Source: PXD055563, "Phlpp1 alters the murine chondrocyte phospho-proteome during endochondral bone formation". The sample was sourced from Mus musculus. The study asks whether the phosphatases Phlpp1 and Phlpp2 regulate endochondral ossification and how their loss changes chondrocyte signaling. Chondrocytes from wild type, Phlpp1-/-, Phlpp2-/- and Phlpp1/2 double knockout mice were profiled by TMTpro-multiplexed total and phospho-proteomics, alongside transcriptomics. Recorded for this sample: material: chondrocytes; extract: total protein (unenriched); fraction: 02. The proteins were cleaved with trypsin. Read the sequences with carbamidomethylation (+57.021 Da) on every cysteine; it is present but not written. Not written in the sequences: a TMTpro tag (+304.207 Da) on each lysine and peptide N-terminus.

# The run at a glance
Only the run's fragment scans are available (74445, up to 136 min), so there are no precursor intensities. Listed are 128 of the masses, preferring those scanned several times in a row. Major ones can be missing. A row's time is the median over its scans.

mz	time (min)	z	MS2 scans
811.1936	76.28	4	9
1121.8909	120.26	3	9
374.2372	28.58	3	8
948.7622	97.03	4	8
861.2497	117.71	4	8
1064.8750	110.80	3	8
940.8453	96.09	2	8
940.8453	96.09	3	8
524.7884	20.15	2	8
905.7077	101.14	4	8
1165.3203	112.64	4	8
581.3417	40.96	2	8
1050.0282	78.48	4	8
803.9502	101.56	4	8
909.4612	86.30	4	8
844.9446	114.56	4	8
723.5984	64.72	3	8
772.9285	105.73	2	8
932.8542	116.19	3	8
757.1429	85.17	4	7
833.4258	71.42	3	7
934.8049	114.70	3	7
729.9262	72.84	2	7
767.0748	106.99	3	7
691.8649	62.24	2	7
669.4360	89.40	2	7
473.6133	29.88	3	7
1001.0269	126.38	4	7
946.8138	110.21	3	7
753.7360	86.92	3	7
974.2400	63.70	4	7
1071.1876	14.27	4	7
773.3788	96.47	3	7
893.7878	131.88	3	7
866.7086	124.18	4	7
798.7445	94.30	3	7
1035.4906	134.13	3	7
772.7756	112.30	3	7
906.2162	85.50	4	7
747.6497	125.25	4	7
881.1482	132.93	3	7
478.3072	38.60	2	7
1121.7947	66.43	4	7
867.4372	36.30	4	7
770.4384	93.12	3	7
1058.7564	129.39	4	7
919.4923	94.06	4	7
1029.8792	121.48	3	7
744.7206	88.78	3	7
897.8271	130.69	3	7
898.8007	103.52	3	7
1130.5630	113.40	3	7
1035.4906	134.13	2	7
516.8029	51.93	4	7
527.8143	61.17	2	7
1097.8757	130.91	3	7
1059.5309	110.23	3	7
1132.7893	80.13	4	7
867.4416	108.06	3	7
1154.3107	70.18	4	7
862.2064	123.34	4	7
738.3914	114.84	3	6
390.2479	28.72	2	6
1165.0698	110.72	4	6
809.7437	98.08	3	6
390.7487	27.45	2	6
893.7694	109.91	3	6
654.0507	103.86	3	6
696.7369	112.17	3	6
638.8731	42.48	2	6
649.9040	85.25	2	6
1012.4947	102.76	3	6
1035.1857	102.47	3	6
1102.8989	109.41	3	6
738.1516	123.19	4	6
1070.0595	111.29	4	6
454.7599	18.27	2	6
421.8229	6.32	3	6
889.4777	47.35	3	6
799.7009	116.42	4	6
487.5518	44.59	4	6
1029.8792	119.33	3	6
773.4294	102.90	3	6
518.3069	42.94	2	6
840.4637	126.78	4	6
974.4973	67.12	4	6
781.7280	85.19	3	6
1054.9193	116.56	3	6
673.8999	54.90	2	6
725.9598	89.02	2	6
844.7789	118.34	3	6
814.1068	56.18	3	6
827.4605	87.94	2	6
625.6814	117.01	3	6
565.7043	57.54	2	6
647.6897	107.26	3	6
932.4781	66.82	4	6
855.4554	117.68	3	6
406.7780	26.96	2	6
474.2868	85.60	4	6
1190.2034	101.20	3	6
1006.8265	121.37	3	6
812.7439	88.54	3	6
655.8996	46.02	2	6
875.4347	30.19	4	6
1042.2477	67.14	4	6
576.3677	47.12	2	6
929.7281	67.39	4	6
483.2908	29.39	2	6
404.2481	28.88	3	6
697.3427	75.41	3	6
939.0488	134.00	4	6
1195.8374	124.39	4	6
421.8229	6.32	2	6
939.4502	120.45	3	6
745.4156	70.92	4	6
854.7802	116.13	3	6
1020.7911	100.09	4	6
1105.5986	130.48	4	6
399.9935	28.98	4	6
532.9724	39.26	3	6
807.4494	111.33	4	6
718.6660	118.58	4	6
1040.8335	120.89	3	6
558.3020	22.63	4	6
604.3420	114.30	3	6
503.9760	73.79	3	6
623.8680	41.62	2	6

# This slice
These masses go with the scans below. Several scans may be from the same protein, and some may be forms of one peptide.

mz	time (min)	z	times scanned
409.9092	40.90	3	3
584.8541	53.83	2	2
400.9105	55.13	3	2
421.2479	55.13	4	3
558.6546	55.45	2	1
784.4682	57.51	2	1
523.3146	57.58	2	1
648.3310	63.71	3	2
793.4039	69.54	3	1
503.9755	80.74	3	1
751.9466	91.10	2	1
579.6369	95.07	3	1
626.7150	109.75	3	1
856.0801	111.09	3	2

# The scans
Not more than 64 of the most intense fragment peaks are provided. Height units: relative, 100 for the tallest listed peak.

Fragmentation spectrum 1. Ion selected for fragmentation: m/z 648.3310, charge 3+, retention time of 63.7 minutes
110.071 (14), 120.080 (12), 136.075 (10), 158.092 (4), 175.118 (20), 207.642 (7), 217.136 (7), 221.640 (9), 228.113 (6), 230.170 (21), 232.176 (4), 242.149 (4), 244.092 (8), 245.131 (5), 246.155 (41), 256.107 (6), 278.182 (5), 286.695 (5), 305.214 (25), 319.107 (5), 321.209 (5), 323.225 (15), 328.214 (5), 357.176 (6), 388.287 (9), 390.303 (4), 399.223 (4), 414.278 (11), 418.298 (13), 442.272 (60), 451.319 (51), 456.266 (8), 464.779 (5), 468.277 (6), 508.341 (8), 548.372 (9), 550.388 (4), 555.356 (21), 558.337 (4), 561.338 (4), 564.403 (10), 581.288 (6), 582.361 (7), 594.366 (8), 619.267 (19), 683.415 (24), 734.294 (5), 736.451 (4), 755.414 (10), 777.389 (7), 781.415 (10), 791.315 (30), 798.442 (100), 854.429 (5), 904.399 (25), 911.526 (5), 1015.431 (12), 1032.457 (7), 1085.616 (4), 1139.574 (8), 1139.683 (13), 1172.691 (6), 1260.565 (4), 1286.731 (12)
Rank 1: HLQDLQLGDEEDAR
Est. probability: 99%
From: MKIAA0187 protein (Bms1, Q6ZQH0)
Interpreted peaks:
- 110.071: immonium H
- 158.092: y1-NH3
- 175.118: y1
- 221.640: b1²⁺
- 242.149: internal-LQ
- 244.092: internal-QD
- 246.155: y2
- 278.182: b2²⁺
- 305.214: tag ion
- 357.176: internal-LQD
- 414.278: a1
- 442.272: b1
- 456.266: b5²⁺
- 555.356: b2
- 619.267: y5
- 683.415: b3
- 734.294: y6
- 781.415: b4-NH3
- 791.315: y7
- 798.442: b4
- 904.399: y8
- 911.526: b5
- 1015.431: y9-NH3
- 1032.457: y9
- 1260.565: y11

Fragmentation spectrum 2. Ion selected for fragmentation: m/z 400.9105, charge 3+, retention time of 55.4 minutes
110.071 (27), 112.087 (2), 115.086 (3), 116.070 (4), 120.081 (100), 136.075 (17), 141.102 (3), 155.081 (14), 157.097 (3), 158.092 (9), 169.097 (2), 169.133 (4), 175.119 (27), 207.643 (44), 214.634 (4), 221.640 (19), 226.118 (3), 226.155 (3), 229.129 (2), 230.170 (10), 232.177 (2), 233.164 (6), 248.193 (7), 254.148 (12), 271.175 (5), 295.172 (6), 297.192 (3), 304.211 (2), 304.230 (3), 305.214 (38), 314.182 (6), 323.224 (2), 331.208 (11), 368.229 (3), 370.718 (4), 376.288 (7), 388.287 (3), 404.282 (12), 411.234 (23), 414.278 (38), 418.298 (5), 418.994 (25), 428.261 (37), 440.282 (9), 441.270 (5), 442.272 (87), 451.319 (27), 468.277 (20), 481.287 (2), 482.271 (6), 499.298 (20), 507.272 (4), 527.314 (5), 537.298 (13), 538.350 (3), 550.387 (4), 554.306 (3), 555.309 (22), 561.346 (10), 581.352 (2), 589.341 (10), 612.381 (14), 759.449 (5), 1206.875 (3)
Rank 1: HFLAPGVR
Est. probability: 99%
From: Acyl-coenzyme A thioesterase 2, mitochondrial (Acot2, Q9QYR9) (or a close relative)
Interpreted peaks:
- 110.071: immonium H
- 112.087: immonium R-NH3
- 120.081: immonium F
- 141.102: internal-AP-CO
- 155.081: internal-PG
- 157.097: internal-GV
- 158.092: y1-NH3
- 169.097: internal-AP
- 175.119: y1
- 214.634: y4²⁺
- 221.640: b1²⁺
- 226.118: internal-APG
- 254.148: internal-PGV
- 295.172: b2²⁺
- 305.214: tag ion
- 314.182: y3-NH3
- 331.208: y3
- 411.234: y4-NH3
- 414.278: a1
- 428.261: y4
- 442.272: b1
- 482.271: y5-NH3
- 499.298: y5
- 561.346: a2
- 589.341: b2
- 612.381: y6
- 759.449: y7

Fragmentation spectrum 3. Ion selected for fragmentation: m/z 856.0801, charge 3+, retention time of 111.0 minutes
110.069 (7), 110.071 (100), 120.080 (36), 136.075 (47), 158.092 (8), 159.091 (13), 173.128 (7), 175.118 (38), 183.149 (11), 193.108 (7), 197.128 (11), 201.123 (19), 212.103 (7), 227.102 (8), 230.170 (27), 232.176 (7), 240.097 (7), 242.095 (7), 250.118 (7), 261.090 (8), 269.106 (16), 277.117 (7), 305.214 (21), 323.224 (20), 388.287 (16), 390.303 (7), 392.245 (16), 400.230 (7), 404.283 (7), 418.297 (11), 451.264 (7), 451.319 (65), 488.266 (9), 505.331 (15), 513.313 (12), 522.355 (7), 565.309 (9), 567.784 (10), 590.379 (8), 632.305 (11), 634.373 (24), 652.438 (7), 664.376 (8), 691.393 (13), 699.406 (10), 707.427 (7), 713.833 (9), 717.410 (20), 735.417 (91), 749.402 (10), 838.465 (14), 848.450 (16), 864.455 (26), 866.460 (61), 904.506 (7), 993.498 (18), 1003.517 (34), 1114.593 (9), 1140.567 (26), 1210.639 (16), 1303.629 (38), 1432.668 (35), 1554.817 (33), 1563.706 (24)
Rank 1: SIETMHMEYFEEAVNYLR
Est. probability: 95%
From: Acyl-coenzyme A thioesterase 2, mitochondrial (Acot2, Q9QYR9)
Interpreted peaks:
- 110.071: immonium H
- 120.080: immonium F
- 136.075: immonium Y
- 158.092: y1-NH3
- 175.118: y1
- 261.090: internal-ME
- 269.106: internal-MH
- 277.117: internal-FE
- 305.214: tag ion
- 392.245: b1
- 451.264: y3
- 505.331: b2
- 565.309: y4
- 567.784: b7²⁺
- 632.305: b8²⁺
- 634.373: b3
- 664.376: y5
- 707.427: a4
- 713.833: b9²⁺
- 717.410: b4-H2O
- 735.417: b4
- 838.465: a5
- 848.450: b5-H2O
- 864.455: y7
- 866.460: b5
- 993.498: y8
- 1003.517: b6
- 1140.567: y9
- 1303.629: y10
- 1432.668: y11
- 1563.706: y12

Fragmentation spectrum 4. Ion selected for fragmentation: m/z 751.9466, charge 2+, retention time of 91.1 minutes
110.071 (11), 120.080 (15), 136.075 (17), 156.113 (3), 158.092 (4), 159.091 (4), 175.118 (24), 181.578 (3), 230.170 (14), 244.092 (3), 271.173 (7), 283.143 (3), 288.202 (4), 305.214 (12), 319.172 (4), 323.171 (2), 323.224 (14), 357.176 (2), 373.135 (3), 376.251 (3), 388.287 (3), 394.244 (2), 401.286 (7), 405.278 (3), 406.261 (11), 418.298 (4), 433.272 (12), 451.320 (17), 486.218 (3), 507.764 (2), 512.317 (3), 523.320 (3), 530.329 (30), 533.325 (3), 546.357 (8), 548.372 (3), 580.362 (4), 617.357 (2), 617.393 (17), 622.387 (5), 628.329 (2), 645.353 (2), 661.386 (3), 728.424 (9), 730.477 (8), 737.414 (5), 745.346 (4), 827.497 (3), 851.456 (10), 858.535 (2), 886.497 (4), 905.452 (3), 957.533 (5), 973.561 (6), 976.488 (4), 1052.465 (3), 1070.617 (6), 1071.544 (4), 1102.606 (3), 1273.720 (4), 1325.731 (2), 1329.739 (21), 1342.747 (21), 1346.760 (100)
Rank 1: QLALQDELLR
Est. probability: 99%
From: Thyroid hormone receptor interactor 11 (Trip11, B2RY51)
Interpreted peaks:
- 158.092: y1-NH3
- 175.118: y1
- 271.173: y2-NH3
- 288.202: y2
- 305.214: tag ion
- 357.176: internal-LQD
- 373.135: internal-QDE
- 401.286: y3
- 405.278: a1
- 433.272: b1
- 486.218: internal-LQDE
- 512.317: y4-H2O
- 530.329: y4
- 546.357: b2
- 617.393: b3
- 628.329: y5-NH3
- 645.353: y5
- 730.477: b4
- 858.535: b5
- 886.497: y7
- 957.533: y8
- 973.561: b6
- 1070.617: y9
- 1102.606: b7

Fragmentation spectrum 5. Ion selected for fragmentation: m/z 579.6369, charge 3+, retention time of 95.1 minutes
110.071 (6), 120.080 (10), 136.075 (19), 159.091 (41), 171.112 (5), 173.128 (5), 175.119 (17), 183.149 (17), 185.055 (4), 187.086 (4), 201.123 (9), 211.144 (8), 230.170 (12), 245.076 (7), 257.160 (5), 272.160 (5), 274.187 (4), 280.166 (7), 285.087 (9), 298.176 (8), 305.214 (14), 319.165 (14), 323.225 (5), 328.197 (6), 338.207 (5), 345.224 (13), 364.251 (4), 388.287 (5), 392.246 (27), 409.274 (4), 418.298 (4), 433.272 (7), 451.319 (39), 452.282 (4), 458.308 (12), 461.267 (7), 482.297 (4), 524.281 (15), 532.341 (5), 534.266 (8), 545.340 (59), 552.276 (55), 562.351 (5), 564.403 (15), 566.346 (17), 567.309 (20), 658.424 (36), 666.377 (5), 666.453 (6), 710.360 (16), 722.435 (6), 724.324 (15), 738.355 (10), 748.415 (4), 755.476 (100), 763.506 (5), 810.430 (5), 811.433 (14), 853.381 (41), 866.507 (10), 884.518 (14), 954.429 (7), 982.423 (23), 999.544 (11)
Rank 1: SCWDEPLSIAVR
Est. probability: 99%
From: Acyl-coenzyme A thioesterase 2, mitochondrial (Acot2, Q9QYR9) (or a close relative)
Interpreted peaks:
- 159.091: immonium W
- 171.112: internal-AV
- 173.128: internal-LS-CO
- 175.119: y1
- 183.149: internal-PL-CO
- 201.123: internal-LS
- 211.144: internal-PL
- 245.076: internal-DE
- 257.160: y2-NH3
- 272.160: internal-SIA
- 274.187: y2
- 280.166: internal-PLS-H2O
- 298.176: internal-PLS
- 305.214: tag ion
- 328.197: y3-NH3
- 345.224: y3
- 364.251: a1
- 392.246: b1
- 458.308: y4
- 482.297: internal-PLSIA
- 524.281: a2
- 534.266: b2-H2O
- 545.340: y5
- 552.276: b2
- 658.424: y6
- 710.360: a3
- 738.355: b3
- 755.476: y7
- 853.381: b4
- 866.507: y8-H2O
- 884.518: y8
- 954.429: a5
- 982.423: b5
- 999.544: y9

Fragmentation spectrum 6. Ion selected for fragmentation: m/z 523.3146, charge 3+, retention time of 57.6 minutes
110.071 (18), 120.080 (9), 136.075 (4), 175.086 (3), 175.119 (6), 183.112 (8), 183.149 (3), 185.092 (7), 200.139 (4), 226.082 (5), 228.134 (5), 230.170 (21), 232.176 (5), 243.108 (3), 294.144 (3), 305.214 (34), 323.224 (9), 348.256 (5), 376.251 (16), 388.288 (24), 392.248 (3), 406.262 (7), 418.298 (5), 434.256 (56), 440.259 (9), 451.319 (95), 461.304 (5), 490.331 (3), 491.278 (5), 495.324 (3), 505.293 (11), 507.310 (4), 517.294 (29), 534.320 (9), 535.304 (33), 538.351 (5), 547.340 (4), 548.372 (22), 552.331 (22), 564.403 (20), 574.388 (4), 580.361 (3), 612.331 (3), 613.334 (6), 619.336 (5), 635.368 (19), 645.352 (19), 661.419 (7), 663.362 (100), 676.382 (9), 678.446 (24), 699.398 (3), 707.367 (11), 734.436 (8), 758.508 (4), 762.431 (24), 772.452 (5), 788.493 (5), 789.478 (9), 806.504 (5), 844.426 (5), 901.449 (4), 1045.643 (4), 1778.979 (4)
Rank 1: ETQVQNLK
Est. probability: 99%
From: Thyroid hormone receptor interactor 11 (Trip11, B2RY51)
Interpreted peaks:
- 200.139: internal-QV-CO
- 228.134: internal-QV
- 243.108: internal-QN
- 305.214: tag ion
- 406.262: a1
- 434.256: b1
- 451.319: y1
- 507.310: a2
- 517.294: b2-H2O
- 535.304: b2
- 564.403: y2
- 635.368: a3
- 645.352: b3-H2O
- 661.419: y3-NH3
- 663.362: b3
- 678.446: y3
- 734.436: a4
- 762.431: b4
- 788.493: y4-H2O
- 789.478: y4-NH3
- 806.504: y4

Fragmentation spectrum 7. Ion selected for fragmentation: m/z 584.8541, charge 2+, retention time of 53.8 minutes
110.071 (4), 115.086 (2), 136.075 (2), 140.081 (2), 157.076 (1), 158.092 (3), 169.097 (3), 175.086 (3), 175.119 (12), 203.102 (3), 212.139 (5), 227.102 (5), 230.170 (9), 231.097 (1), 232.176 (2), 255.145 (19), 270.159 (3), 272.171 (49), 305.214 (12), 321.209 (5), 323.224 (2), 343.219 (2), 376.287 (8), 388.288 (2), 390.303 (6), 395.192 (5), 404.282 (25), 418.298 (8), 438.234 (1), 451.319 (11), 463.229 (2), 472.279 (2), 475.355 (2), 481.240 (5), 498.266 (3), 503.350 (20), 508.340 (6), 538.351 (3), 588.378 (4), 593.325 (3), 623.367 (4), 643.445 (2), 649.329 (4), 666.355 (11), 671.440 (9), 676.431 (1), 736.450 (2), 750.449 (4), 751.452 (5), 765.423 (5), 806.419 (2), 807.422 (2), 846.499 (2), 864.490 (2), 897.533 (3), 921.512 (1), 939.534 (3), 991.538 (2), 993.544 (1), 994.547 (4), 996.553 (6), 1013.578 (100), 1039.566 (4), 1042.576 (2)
Rank 1: VVPAPEPR
Est. probability: 99%
From: Thyroid hormone receptor interactor 11 (Trip11, B2RY51)
Interpreted peaks:
- 158.092: y1-NH3
- 169.097: internal-PA
- 175.119: y1
- 227.102: internal-PE
- 255.145: y2-NH3
- 272.171: y2
- 305.214: tag ion
- 376.287: a1
- 395.192: internal-PAPE
- 404.282: b1
- 475.355: a2
- 481.240: y4-NH3
- 498.266: y4
- 503.350: b2
- 643.445: a4
- 649.329: y6-NH3
- 666.355: y6
- 671.440: b4
- 765.423: y7
- 897.533: b6

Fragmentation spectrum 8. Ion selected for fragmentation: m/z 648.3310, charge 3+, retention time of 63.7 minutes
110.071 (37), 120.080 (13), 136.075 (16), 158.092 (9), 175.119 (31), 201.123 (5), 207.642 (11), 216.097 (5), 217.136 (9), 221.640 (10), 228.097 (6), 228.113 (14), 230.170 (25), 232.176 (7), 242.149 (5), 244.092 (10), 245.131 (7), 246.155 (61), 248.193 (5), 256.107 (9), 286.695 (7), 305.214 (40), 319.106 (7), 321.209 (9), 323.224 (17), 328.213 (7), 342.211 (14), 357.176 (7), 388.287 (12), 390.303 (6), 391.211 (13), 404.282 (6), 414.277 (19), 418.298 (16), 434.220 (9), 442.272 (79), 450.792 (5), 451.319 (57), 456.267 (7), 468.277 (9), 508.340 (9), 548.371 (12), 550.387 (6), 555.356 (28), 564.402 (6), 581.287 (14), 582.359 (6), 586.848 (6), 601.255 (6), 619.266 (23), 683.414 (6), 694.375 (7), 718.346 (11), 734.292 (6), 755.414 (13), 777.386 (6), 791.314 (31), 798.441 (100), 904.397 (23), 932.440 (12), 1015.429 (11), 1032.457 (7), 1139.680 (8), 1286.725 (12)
Same precursor as scan 1 and at about the same time. Recurring here: that scan's b5²⁺, y1, y2, y5, y6, y7, y8 and y9.
Rank 1: HLQDLQLGDEEDAR
Est. probability: 99%
From: MKIAA0187 protein (Bms1, Q6ZQH0)
Interpreted peaks:
- 110.071: immonium H
- 158.092: y1-NH3
- 175.119: y1
- 216.097: internal-QD-CO
- 221.640: b1²⁺
- 242.149: internal-LQ
- 244.092: internal-QD
- 246.155: y2
- 305.214: tag ion
- 342.211: b3²⁺
- 357.176: internal-LQD
- 391.211: b4-NH3²⁺
- 414.277: a1
- 442.272: b1
- 456.267: b5²⁺
- 555.356: b2
- 601.255: y5-H2O
- 619.266: y5
- 683.414: b3
- 734.292: y6
- 791.314: y7
- 798.441: b4
- 904.397: y8
- 1015.429: y9-NH3
- 1032.457: y9

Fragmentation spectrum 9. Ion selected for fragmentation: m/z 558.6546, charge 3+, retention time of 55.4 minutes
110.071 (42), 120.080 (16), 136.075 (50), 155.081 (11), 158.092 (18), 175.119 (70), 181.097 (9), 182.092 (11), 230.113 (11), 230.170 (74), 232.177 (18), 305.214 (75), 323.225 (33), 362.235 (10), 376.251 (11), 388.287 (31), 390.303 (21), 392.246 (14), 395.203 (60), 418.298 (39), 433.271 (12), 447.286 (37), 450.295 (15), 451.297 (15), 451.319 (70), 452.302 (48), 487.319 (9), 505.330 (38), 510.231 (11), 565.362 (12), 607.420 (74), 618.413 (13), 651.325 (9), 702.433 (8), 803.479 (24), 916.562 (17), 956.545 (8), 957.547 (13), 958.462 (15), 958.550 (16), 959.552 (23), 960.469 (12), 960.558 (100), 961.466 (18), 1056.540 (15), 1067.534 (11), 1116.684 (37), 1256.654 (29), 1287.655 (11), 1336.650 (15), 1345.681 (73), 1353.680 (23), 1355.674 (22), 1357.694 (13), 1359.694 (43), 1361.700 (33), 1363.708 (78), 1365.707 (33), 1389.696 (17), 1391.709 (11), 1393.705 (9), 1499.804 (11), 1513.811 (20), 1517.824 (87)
Rank 1: ISICSSDKR
Est. probability: 99%
From: Histone deacetylase 1 (Hdac1, O09106)
Interpreted peaks:
- 158.092: y1-NH3
- 175.119: y1
- 305.214: tag ion
- 390.303: a1
- 418.298: b1
- 487.319: b2-H2O
- 505.330: b2
- 607.420: y2
- 618.413: b3
- 1056.540: y6
- 1067.534: b7
- 1256.654: y8

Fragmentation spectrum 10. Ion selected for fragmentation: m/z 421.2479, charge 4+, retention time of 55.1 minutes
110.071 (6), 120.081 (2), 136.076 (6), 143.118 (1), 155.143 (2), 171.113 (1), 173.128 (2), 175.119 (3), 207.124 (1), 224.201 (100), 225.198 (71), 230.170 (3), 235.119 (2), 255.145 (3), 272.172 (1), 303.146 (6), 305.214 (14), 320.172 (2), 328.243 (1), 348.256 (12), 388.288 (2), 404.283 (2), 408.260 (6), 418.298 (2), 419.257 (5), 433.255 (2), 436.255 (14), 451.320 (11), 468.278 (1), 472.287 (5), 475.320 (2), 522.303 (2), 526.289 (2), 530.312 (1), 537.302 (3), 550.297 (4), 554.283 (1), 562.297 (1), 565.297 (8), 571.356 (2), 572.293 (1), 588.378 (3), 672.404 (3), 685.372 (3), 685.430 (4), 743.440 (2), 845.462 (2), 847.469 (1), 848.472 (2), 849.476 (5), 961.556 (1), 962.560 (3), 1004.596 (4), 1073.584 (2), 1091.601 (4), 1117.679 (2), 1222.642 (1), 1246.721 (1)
Rank 1: MEIYRPHK
Est. probability: 99%
From: Histone deacetylase 1 (Hdac1, O09106) (or a close relative)
Interpreted peaks:
- 110.071: immonium H
- 136.076: immonium Y
- 305.214: tag ion
- 408.260: a1
- 436.255: b1
- 451.320: y1
- 537.302: a2
- 565.297: b2
- 571.356: y2-NH3
- 588.378: y2
- 685.430: y3
- 1004.596: y5
- 1117.679: y6
- 1246.721: y7

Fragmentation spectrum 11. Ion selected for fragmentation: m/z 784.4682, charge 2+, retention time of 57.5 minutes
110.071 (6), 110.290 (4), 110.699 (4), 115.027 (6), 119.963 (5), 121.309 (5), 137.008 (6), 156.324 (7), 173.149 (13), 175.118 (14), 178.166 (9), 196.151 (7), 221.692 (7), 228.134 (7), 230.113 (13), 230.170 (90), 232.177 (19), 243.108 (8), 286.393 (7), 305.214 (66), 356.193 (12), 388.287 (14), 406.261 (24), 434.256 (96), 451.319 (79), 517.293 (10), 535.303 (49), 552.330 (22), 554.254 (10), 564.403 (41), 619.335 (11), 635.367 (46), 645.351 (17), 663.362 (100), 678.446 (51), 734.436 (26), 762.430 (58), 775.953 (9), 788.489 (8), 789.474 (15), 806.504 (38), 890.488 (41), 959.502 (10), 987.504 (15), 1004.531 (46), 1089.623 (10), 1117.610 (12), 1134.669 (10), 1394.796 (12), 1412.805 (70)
Same neutral mass as scan 6, in a different charge state and at about the same time. Recurring here: scan 6's b1, b2, b3, b4, y1, y2, y3 and y4.
Rank 1: ETQVQNLK
Est. probability: 99%
From: Thyroid hormone receptor interactor 11 (Trip11, B2RY51)
Interpreted peaks:
- 228.134: internal-QV
- 230.113: internal-TQ
- 243.108: internal-QN
- 305.214: tag ion
- 356.193: internal-QVQ
- 406.261: a1
- 434.256: b1
- 451.319: y1
- 517.293: b2-H2O
- 535.303: b2
- 564.403: y2
- 635.367: a3
- 645.351: b3-H2O
- 663.362: b3
- 678.446: y3
- 734.436: a4
- 762.430: b4
- 775.953: precursor-NH3²⁺
- 788.489: y4-H2O
- 789.474: y4-NH3
- 806.504: y4
- 890.488: b5
- 987.504: b6-NH3
- 1004.531: b6
- 1089.623: a7
- 1117.610: b7
- 1134.669: y7

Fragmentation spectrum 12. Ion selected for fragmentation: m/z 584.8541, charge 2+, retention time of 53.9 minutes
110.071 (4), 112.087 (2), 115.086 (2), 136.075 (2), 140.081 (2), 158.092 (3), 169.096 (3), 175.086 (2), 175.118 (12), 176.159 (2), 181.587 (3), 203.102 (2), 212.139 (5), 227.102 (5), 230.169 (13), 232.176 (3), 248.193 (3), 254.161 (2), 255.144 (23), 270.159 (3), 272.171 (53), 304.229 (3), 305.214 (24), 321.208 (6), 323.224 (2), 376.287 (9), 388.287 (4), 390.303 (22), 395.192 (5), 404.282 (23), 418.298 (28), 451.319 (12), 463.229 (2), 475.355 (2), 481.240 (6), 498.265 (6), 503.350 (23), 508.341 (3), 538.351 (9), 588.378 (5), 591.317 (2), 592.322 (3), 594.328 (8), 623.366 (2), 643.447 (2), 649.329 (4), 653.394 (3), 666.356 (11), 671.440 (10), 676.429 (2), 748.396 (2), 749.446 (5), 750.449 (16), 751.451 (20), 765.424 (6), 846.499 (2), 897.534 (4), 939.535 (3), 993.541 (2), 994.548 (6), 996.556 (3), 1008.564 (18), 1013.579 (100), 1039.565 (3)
The same precursor as scan 7 and at about the same time. The peaks in common include that scan's b2, b4, b6, y1, y2, y4, y6 and y7.
Rank 1: VVPAPEPR
Est. probability: 98%
From: Thyroid hormone receptor interactor 11 (Trip11, B2RY51)
Interpreted peaks:
- 112.087: immonium R-NH3
- 158.092: y1-NH3
- 175.118: y1
- 254.161: y2-H2O
- 255.144: y2-NH3
- 272.171: y2
- 305.214: tag ion
- 376.287: a1
- 395.192: internal-PAPE
- 404.282: b1
- 475.355: a2
- 481.240: y4-NH3
- 498.265: y4
- 503.350: b2
- 643.447: a4
- 649.329: y6-NH3
- 666.356: y6
- 671.440: b4
- 748.396: y7-NH3
- 765.424: y7
- 897.534: b6

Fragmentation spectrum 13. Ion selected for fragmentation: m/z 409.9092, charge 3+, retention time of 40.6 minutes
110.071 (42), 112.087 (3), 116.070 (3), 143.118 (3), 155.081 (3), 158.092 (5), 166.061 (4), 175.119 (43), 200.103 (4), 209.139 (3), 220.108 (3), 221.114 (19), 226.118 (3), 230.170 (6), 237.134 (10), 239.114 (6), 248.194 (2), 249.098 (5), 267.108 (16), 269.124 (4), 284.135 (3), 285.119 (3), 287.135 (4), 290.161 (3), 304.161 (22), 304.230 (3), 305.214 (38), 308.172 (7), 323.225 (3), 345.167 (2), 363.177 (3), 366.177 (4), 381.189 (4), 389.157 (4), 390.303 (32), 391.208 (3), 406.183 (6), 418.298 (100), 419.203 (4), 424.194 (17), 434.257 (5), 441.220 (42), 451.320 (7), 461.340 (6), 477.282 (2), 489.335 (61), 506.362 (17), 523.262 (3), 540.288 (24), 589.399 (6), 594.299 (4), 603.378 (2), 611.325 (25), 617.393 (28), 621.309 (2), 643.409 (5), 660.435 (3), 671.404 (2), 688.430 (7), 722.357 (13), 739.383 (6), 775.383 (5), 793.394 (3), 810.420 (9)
Rank 1: LAQAVHER
Est. probability: 99%
From: Acyl-coenzyme A thioesterase 2, mitochondrial (Acot2, Q9QYR9)
Interpreted peaks:
- 110.071: immonium H
- 112.087: immonium R-NH3
- 158.092: y1-NH3
- 175.119: y1
- 200.103: internal-AQ
- 209.139: internal-VH-CO
- 221.114: y3²⁺
- 237.134: internal-VH
- 239.114: internal-HE-CO
- 249.098: internal-HE-H2O
- 267.108: internal-HE
- 287.135: y2-NH3
- 304.161: y2
- 305.214: tag ion
- 308.172: internal-AVH
- 366.177: internal-VHE
- 390.303: a1
- 418.298: b1
- 424.194: y3-NH3
- 441.220: y3
- 461.340: a2
- 489.335: b2
- 523.262: y4-NH3
- 540.288: y4
- 589.399: a3
- 594.299: y5-NH3
- 611.325: y5
- 617.393: b3
- 660.435: a4
- 671.404: b4-NH3
- 688.430: b4
- 722.357: y6-NH3
- 739.383: y6
- 793.394: y7-NH3
- 810.420: y7

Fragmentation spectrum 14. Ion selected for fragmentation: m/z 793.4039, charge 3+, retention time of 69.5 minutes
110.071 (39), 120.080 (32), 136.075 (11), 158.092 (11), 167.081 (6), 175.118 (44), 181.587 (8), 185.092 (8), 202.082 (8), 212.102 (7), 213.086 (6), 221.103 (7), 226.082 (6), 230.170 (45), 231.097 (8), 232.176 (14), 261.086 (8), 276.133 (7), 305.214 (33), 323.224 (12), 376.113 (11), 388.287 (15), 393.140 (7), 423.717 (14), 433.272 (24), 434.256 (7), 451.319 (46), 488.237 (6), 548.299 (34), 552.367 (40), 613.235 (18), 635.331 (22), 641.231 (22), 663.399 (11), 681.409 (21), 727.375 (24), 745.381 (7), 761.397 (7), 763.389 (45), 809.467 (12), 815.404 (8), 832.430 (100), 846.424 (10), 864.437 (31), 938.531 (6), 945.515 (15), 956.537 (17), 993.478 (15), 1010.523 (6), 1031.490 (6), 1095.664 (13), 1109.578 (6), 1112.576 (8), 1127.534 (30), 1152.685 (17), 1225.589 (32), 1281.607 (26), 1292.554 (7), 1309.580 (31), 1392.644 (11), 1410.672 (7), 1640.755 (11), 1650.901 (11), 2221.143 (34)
Rank 1: QDSQTENSDIFQETK
Est. probability: 99%
From: Thyroid hormone receptor interactor 11 (Trip11, B2RY51)
Interpreted peaks:
- 120.080: immonium F
- 305.214: tag ion
- 433.272: b1
- 451.319: y1
- 548.299: b2
- 552.367: y2
- 635.331: b3
- 663.399: y3-H2O
- 681.409: y3
- 745.381: b4-H2O
- 763.389: b4
- 809.467: y4
- 846.424: b5-H2O
- 864.437: b5
- 938.531: y5-H2O
- 956.537: y5
- 993.478: b6
- 1292.554: b9-NH3
- 1309.580: b9
Further peaks fit a co-eluting peptide: KTEQGPPSSEYIFER (3+), giving y1 175.118, y5 727.375, b4 1095.664, y9 1127.534, b5 1152.685, y11 1281.607

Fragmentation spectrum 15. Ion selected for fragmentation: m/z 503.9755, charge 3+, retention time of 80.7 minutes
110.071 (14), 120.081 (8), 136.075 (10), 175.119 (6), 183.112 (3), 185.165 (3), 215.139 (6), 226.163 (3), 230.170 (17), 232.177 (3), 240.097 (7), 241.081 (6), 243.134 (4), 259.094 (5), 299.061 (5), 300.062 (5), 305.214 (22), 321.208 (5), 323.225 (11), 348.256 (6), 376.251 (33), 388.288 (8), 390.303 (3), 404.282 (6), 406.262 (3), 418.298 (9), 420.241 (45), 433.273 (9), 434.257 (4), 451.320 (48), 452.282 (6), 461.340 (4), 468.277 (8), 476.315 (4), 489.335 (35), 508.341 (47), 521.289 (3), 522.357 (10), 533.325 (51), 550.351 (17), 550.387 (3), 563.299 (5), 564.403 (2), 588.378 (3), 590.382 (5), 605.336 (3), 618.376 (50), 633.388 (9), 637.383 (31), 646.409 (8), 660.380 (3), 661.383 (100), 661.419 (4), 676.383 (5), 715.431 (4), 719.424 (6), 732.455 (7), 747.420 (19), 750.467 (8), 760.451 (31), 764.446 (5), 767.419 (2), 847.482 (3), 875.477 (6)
Rank 1: DIQVLEGK
Est. probability: 99%
From: NudC domain-containing protein 1 (Nudcd1, Q6PIP5)
Interpreted peaks:
- 215.139: internal-LE-CO
- 226.163: y1²⁺
- 243.134: internal-LE
- 305.214: tag ion
- 420.241: b1
- 451.320: y1
- 508.341: y2
- 533.325: b2
- 633.388: a3
- 637.383: y3
- 661.383: b3
- 732.455: y4-H2O
- 750.467: y4
- 760.451: b4

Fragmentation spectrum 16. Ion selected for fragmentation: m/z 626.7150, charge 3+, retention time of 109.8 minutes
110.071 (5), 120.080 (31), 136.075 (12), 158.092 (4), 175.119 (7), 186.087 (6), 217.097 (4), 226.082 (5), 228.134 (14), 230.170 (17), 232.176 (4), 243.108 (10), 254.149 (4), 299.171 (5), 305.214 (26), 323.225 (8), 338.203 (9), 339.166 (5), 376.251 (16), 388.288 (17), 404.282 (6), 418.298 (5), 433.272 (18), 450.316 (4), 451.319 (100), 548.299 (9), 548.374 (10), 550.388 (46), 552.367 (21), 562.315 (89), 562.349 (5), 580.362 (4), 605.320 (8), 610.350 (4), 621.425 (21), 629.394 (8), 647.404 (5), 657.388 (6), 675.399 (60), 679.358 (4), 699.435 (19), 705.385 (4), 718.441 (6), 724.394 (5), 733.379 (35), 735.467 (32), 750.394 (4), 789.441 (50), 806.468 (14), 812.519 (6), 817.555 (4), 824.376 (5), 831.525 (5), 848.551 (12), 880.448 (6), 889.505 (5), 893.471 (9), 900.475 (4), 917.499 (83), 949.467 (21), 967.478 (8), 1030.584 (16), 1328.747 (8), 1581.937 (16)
Rank 1: AGELNQLLNAVK
Est. probability: 99%
From: Thyroid hormone receptor interactor 11 (Trip11, B2RY51)
Interpreted peaks:
- 158.092: internal-NA-CO
- 186.087: internal-NA
- 228.134: internal-LN
- 243.108: internal-NQ
- 299.171: internal-LNA
- 305.214: tag ion
- 376.251: b1
- 433.272: b2
- 451.319: y1
- 550.388: y2
- 562.315: b3
- 621.425: y3
- 647.404: a4
- 657.388: b4-H2O
- 675.399: b4
- 718.441: y4-NH3
- 735.467: y4
- 789.441: b5
- 831.525: y5-NH3
- 848.551: y5
- 889.505: a6
- 900.475: b6-NH3
- 917.499: b6
- 1030.584: b7
- 1328.747: b10

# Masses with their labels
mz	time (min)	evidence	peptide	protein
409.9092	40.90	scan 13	LAQAVHER	Acot2
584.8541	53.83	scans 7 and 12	VVPAPEPR	Trip11
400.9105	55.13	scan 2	HFLAPGVR	Acot2 (or a close relative)
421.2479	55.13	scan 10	MEIYRPHK	Hdac1 (or a close relative)
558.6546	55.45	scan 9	ISICSSDKR	Hdac1
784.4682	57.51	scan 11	ETQVQNLK	Trip11
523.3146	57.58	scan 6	ETQVQNLK	Trip11
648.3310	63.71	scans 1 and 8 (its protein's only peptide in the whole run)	HLQDLQLGDEEDAR	Bms1 (rests on one peptide)
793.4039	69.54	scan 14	QDSQTENSDIFQETK	Trip11
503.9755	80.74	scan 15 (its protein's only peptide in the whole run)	DIQVLEGK	Nudcd1 (rests on one peptide)
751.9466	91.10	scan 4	QLALQDELLR	Trip11
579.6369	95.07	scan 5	SCWDEPLSIAVR	Acot2 (or a close relative)
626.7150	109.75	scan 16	AGELNQLLNAVK	Trip11
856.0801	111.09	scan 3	SIETMHMEYFEEAVNYLR	Acot2

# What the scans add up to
- Scans 2, 3, 5 and 13: 4 peptides of Acyl-coenzyme A thioesterase 2, mitochondrial (Acot2, Q9QYR9). These scans cover residues 54-65, 161-176 and 240-257 of its 453 residues. 2 of the peptides could also come from a close relative.
- Scans 4, 6, 7, 11, 12, 14 and 16: 5 peptides of Thyroid hormone receptor interactor 11 (Trip11, B2RY51). These scans cover residues 114-123, 648-655, 876-883, 981-995 and 1519-1530 of its 1976 residues.
- Scans 9 and 10: 2 peptides of Histone deacetylase 1 (Hdac1, O09106). These scans cover residues 51-58 and 405-413 of its 482 residues. 1 of the peptides could also come from a close relative.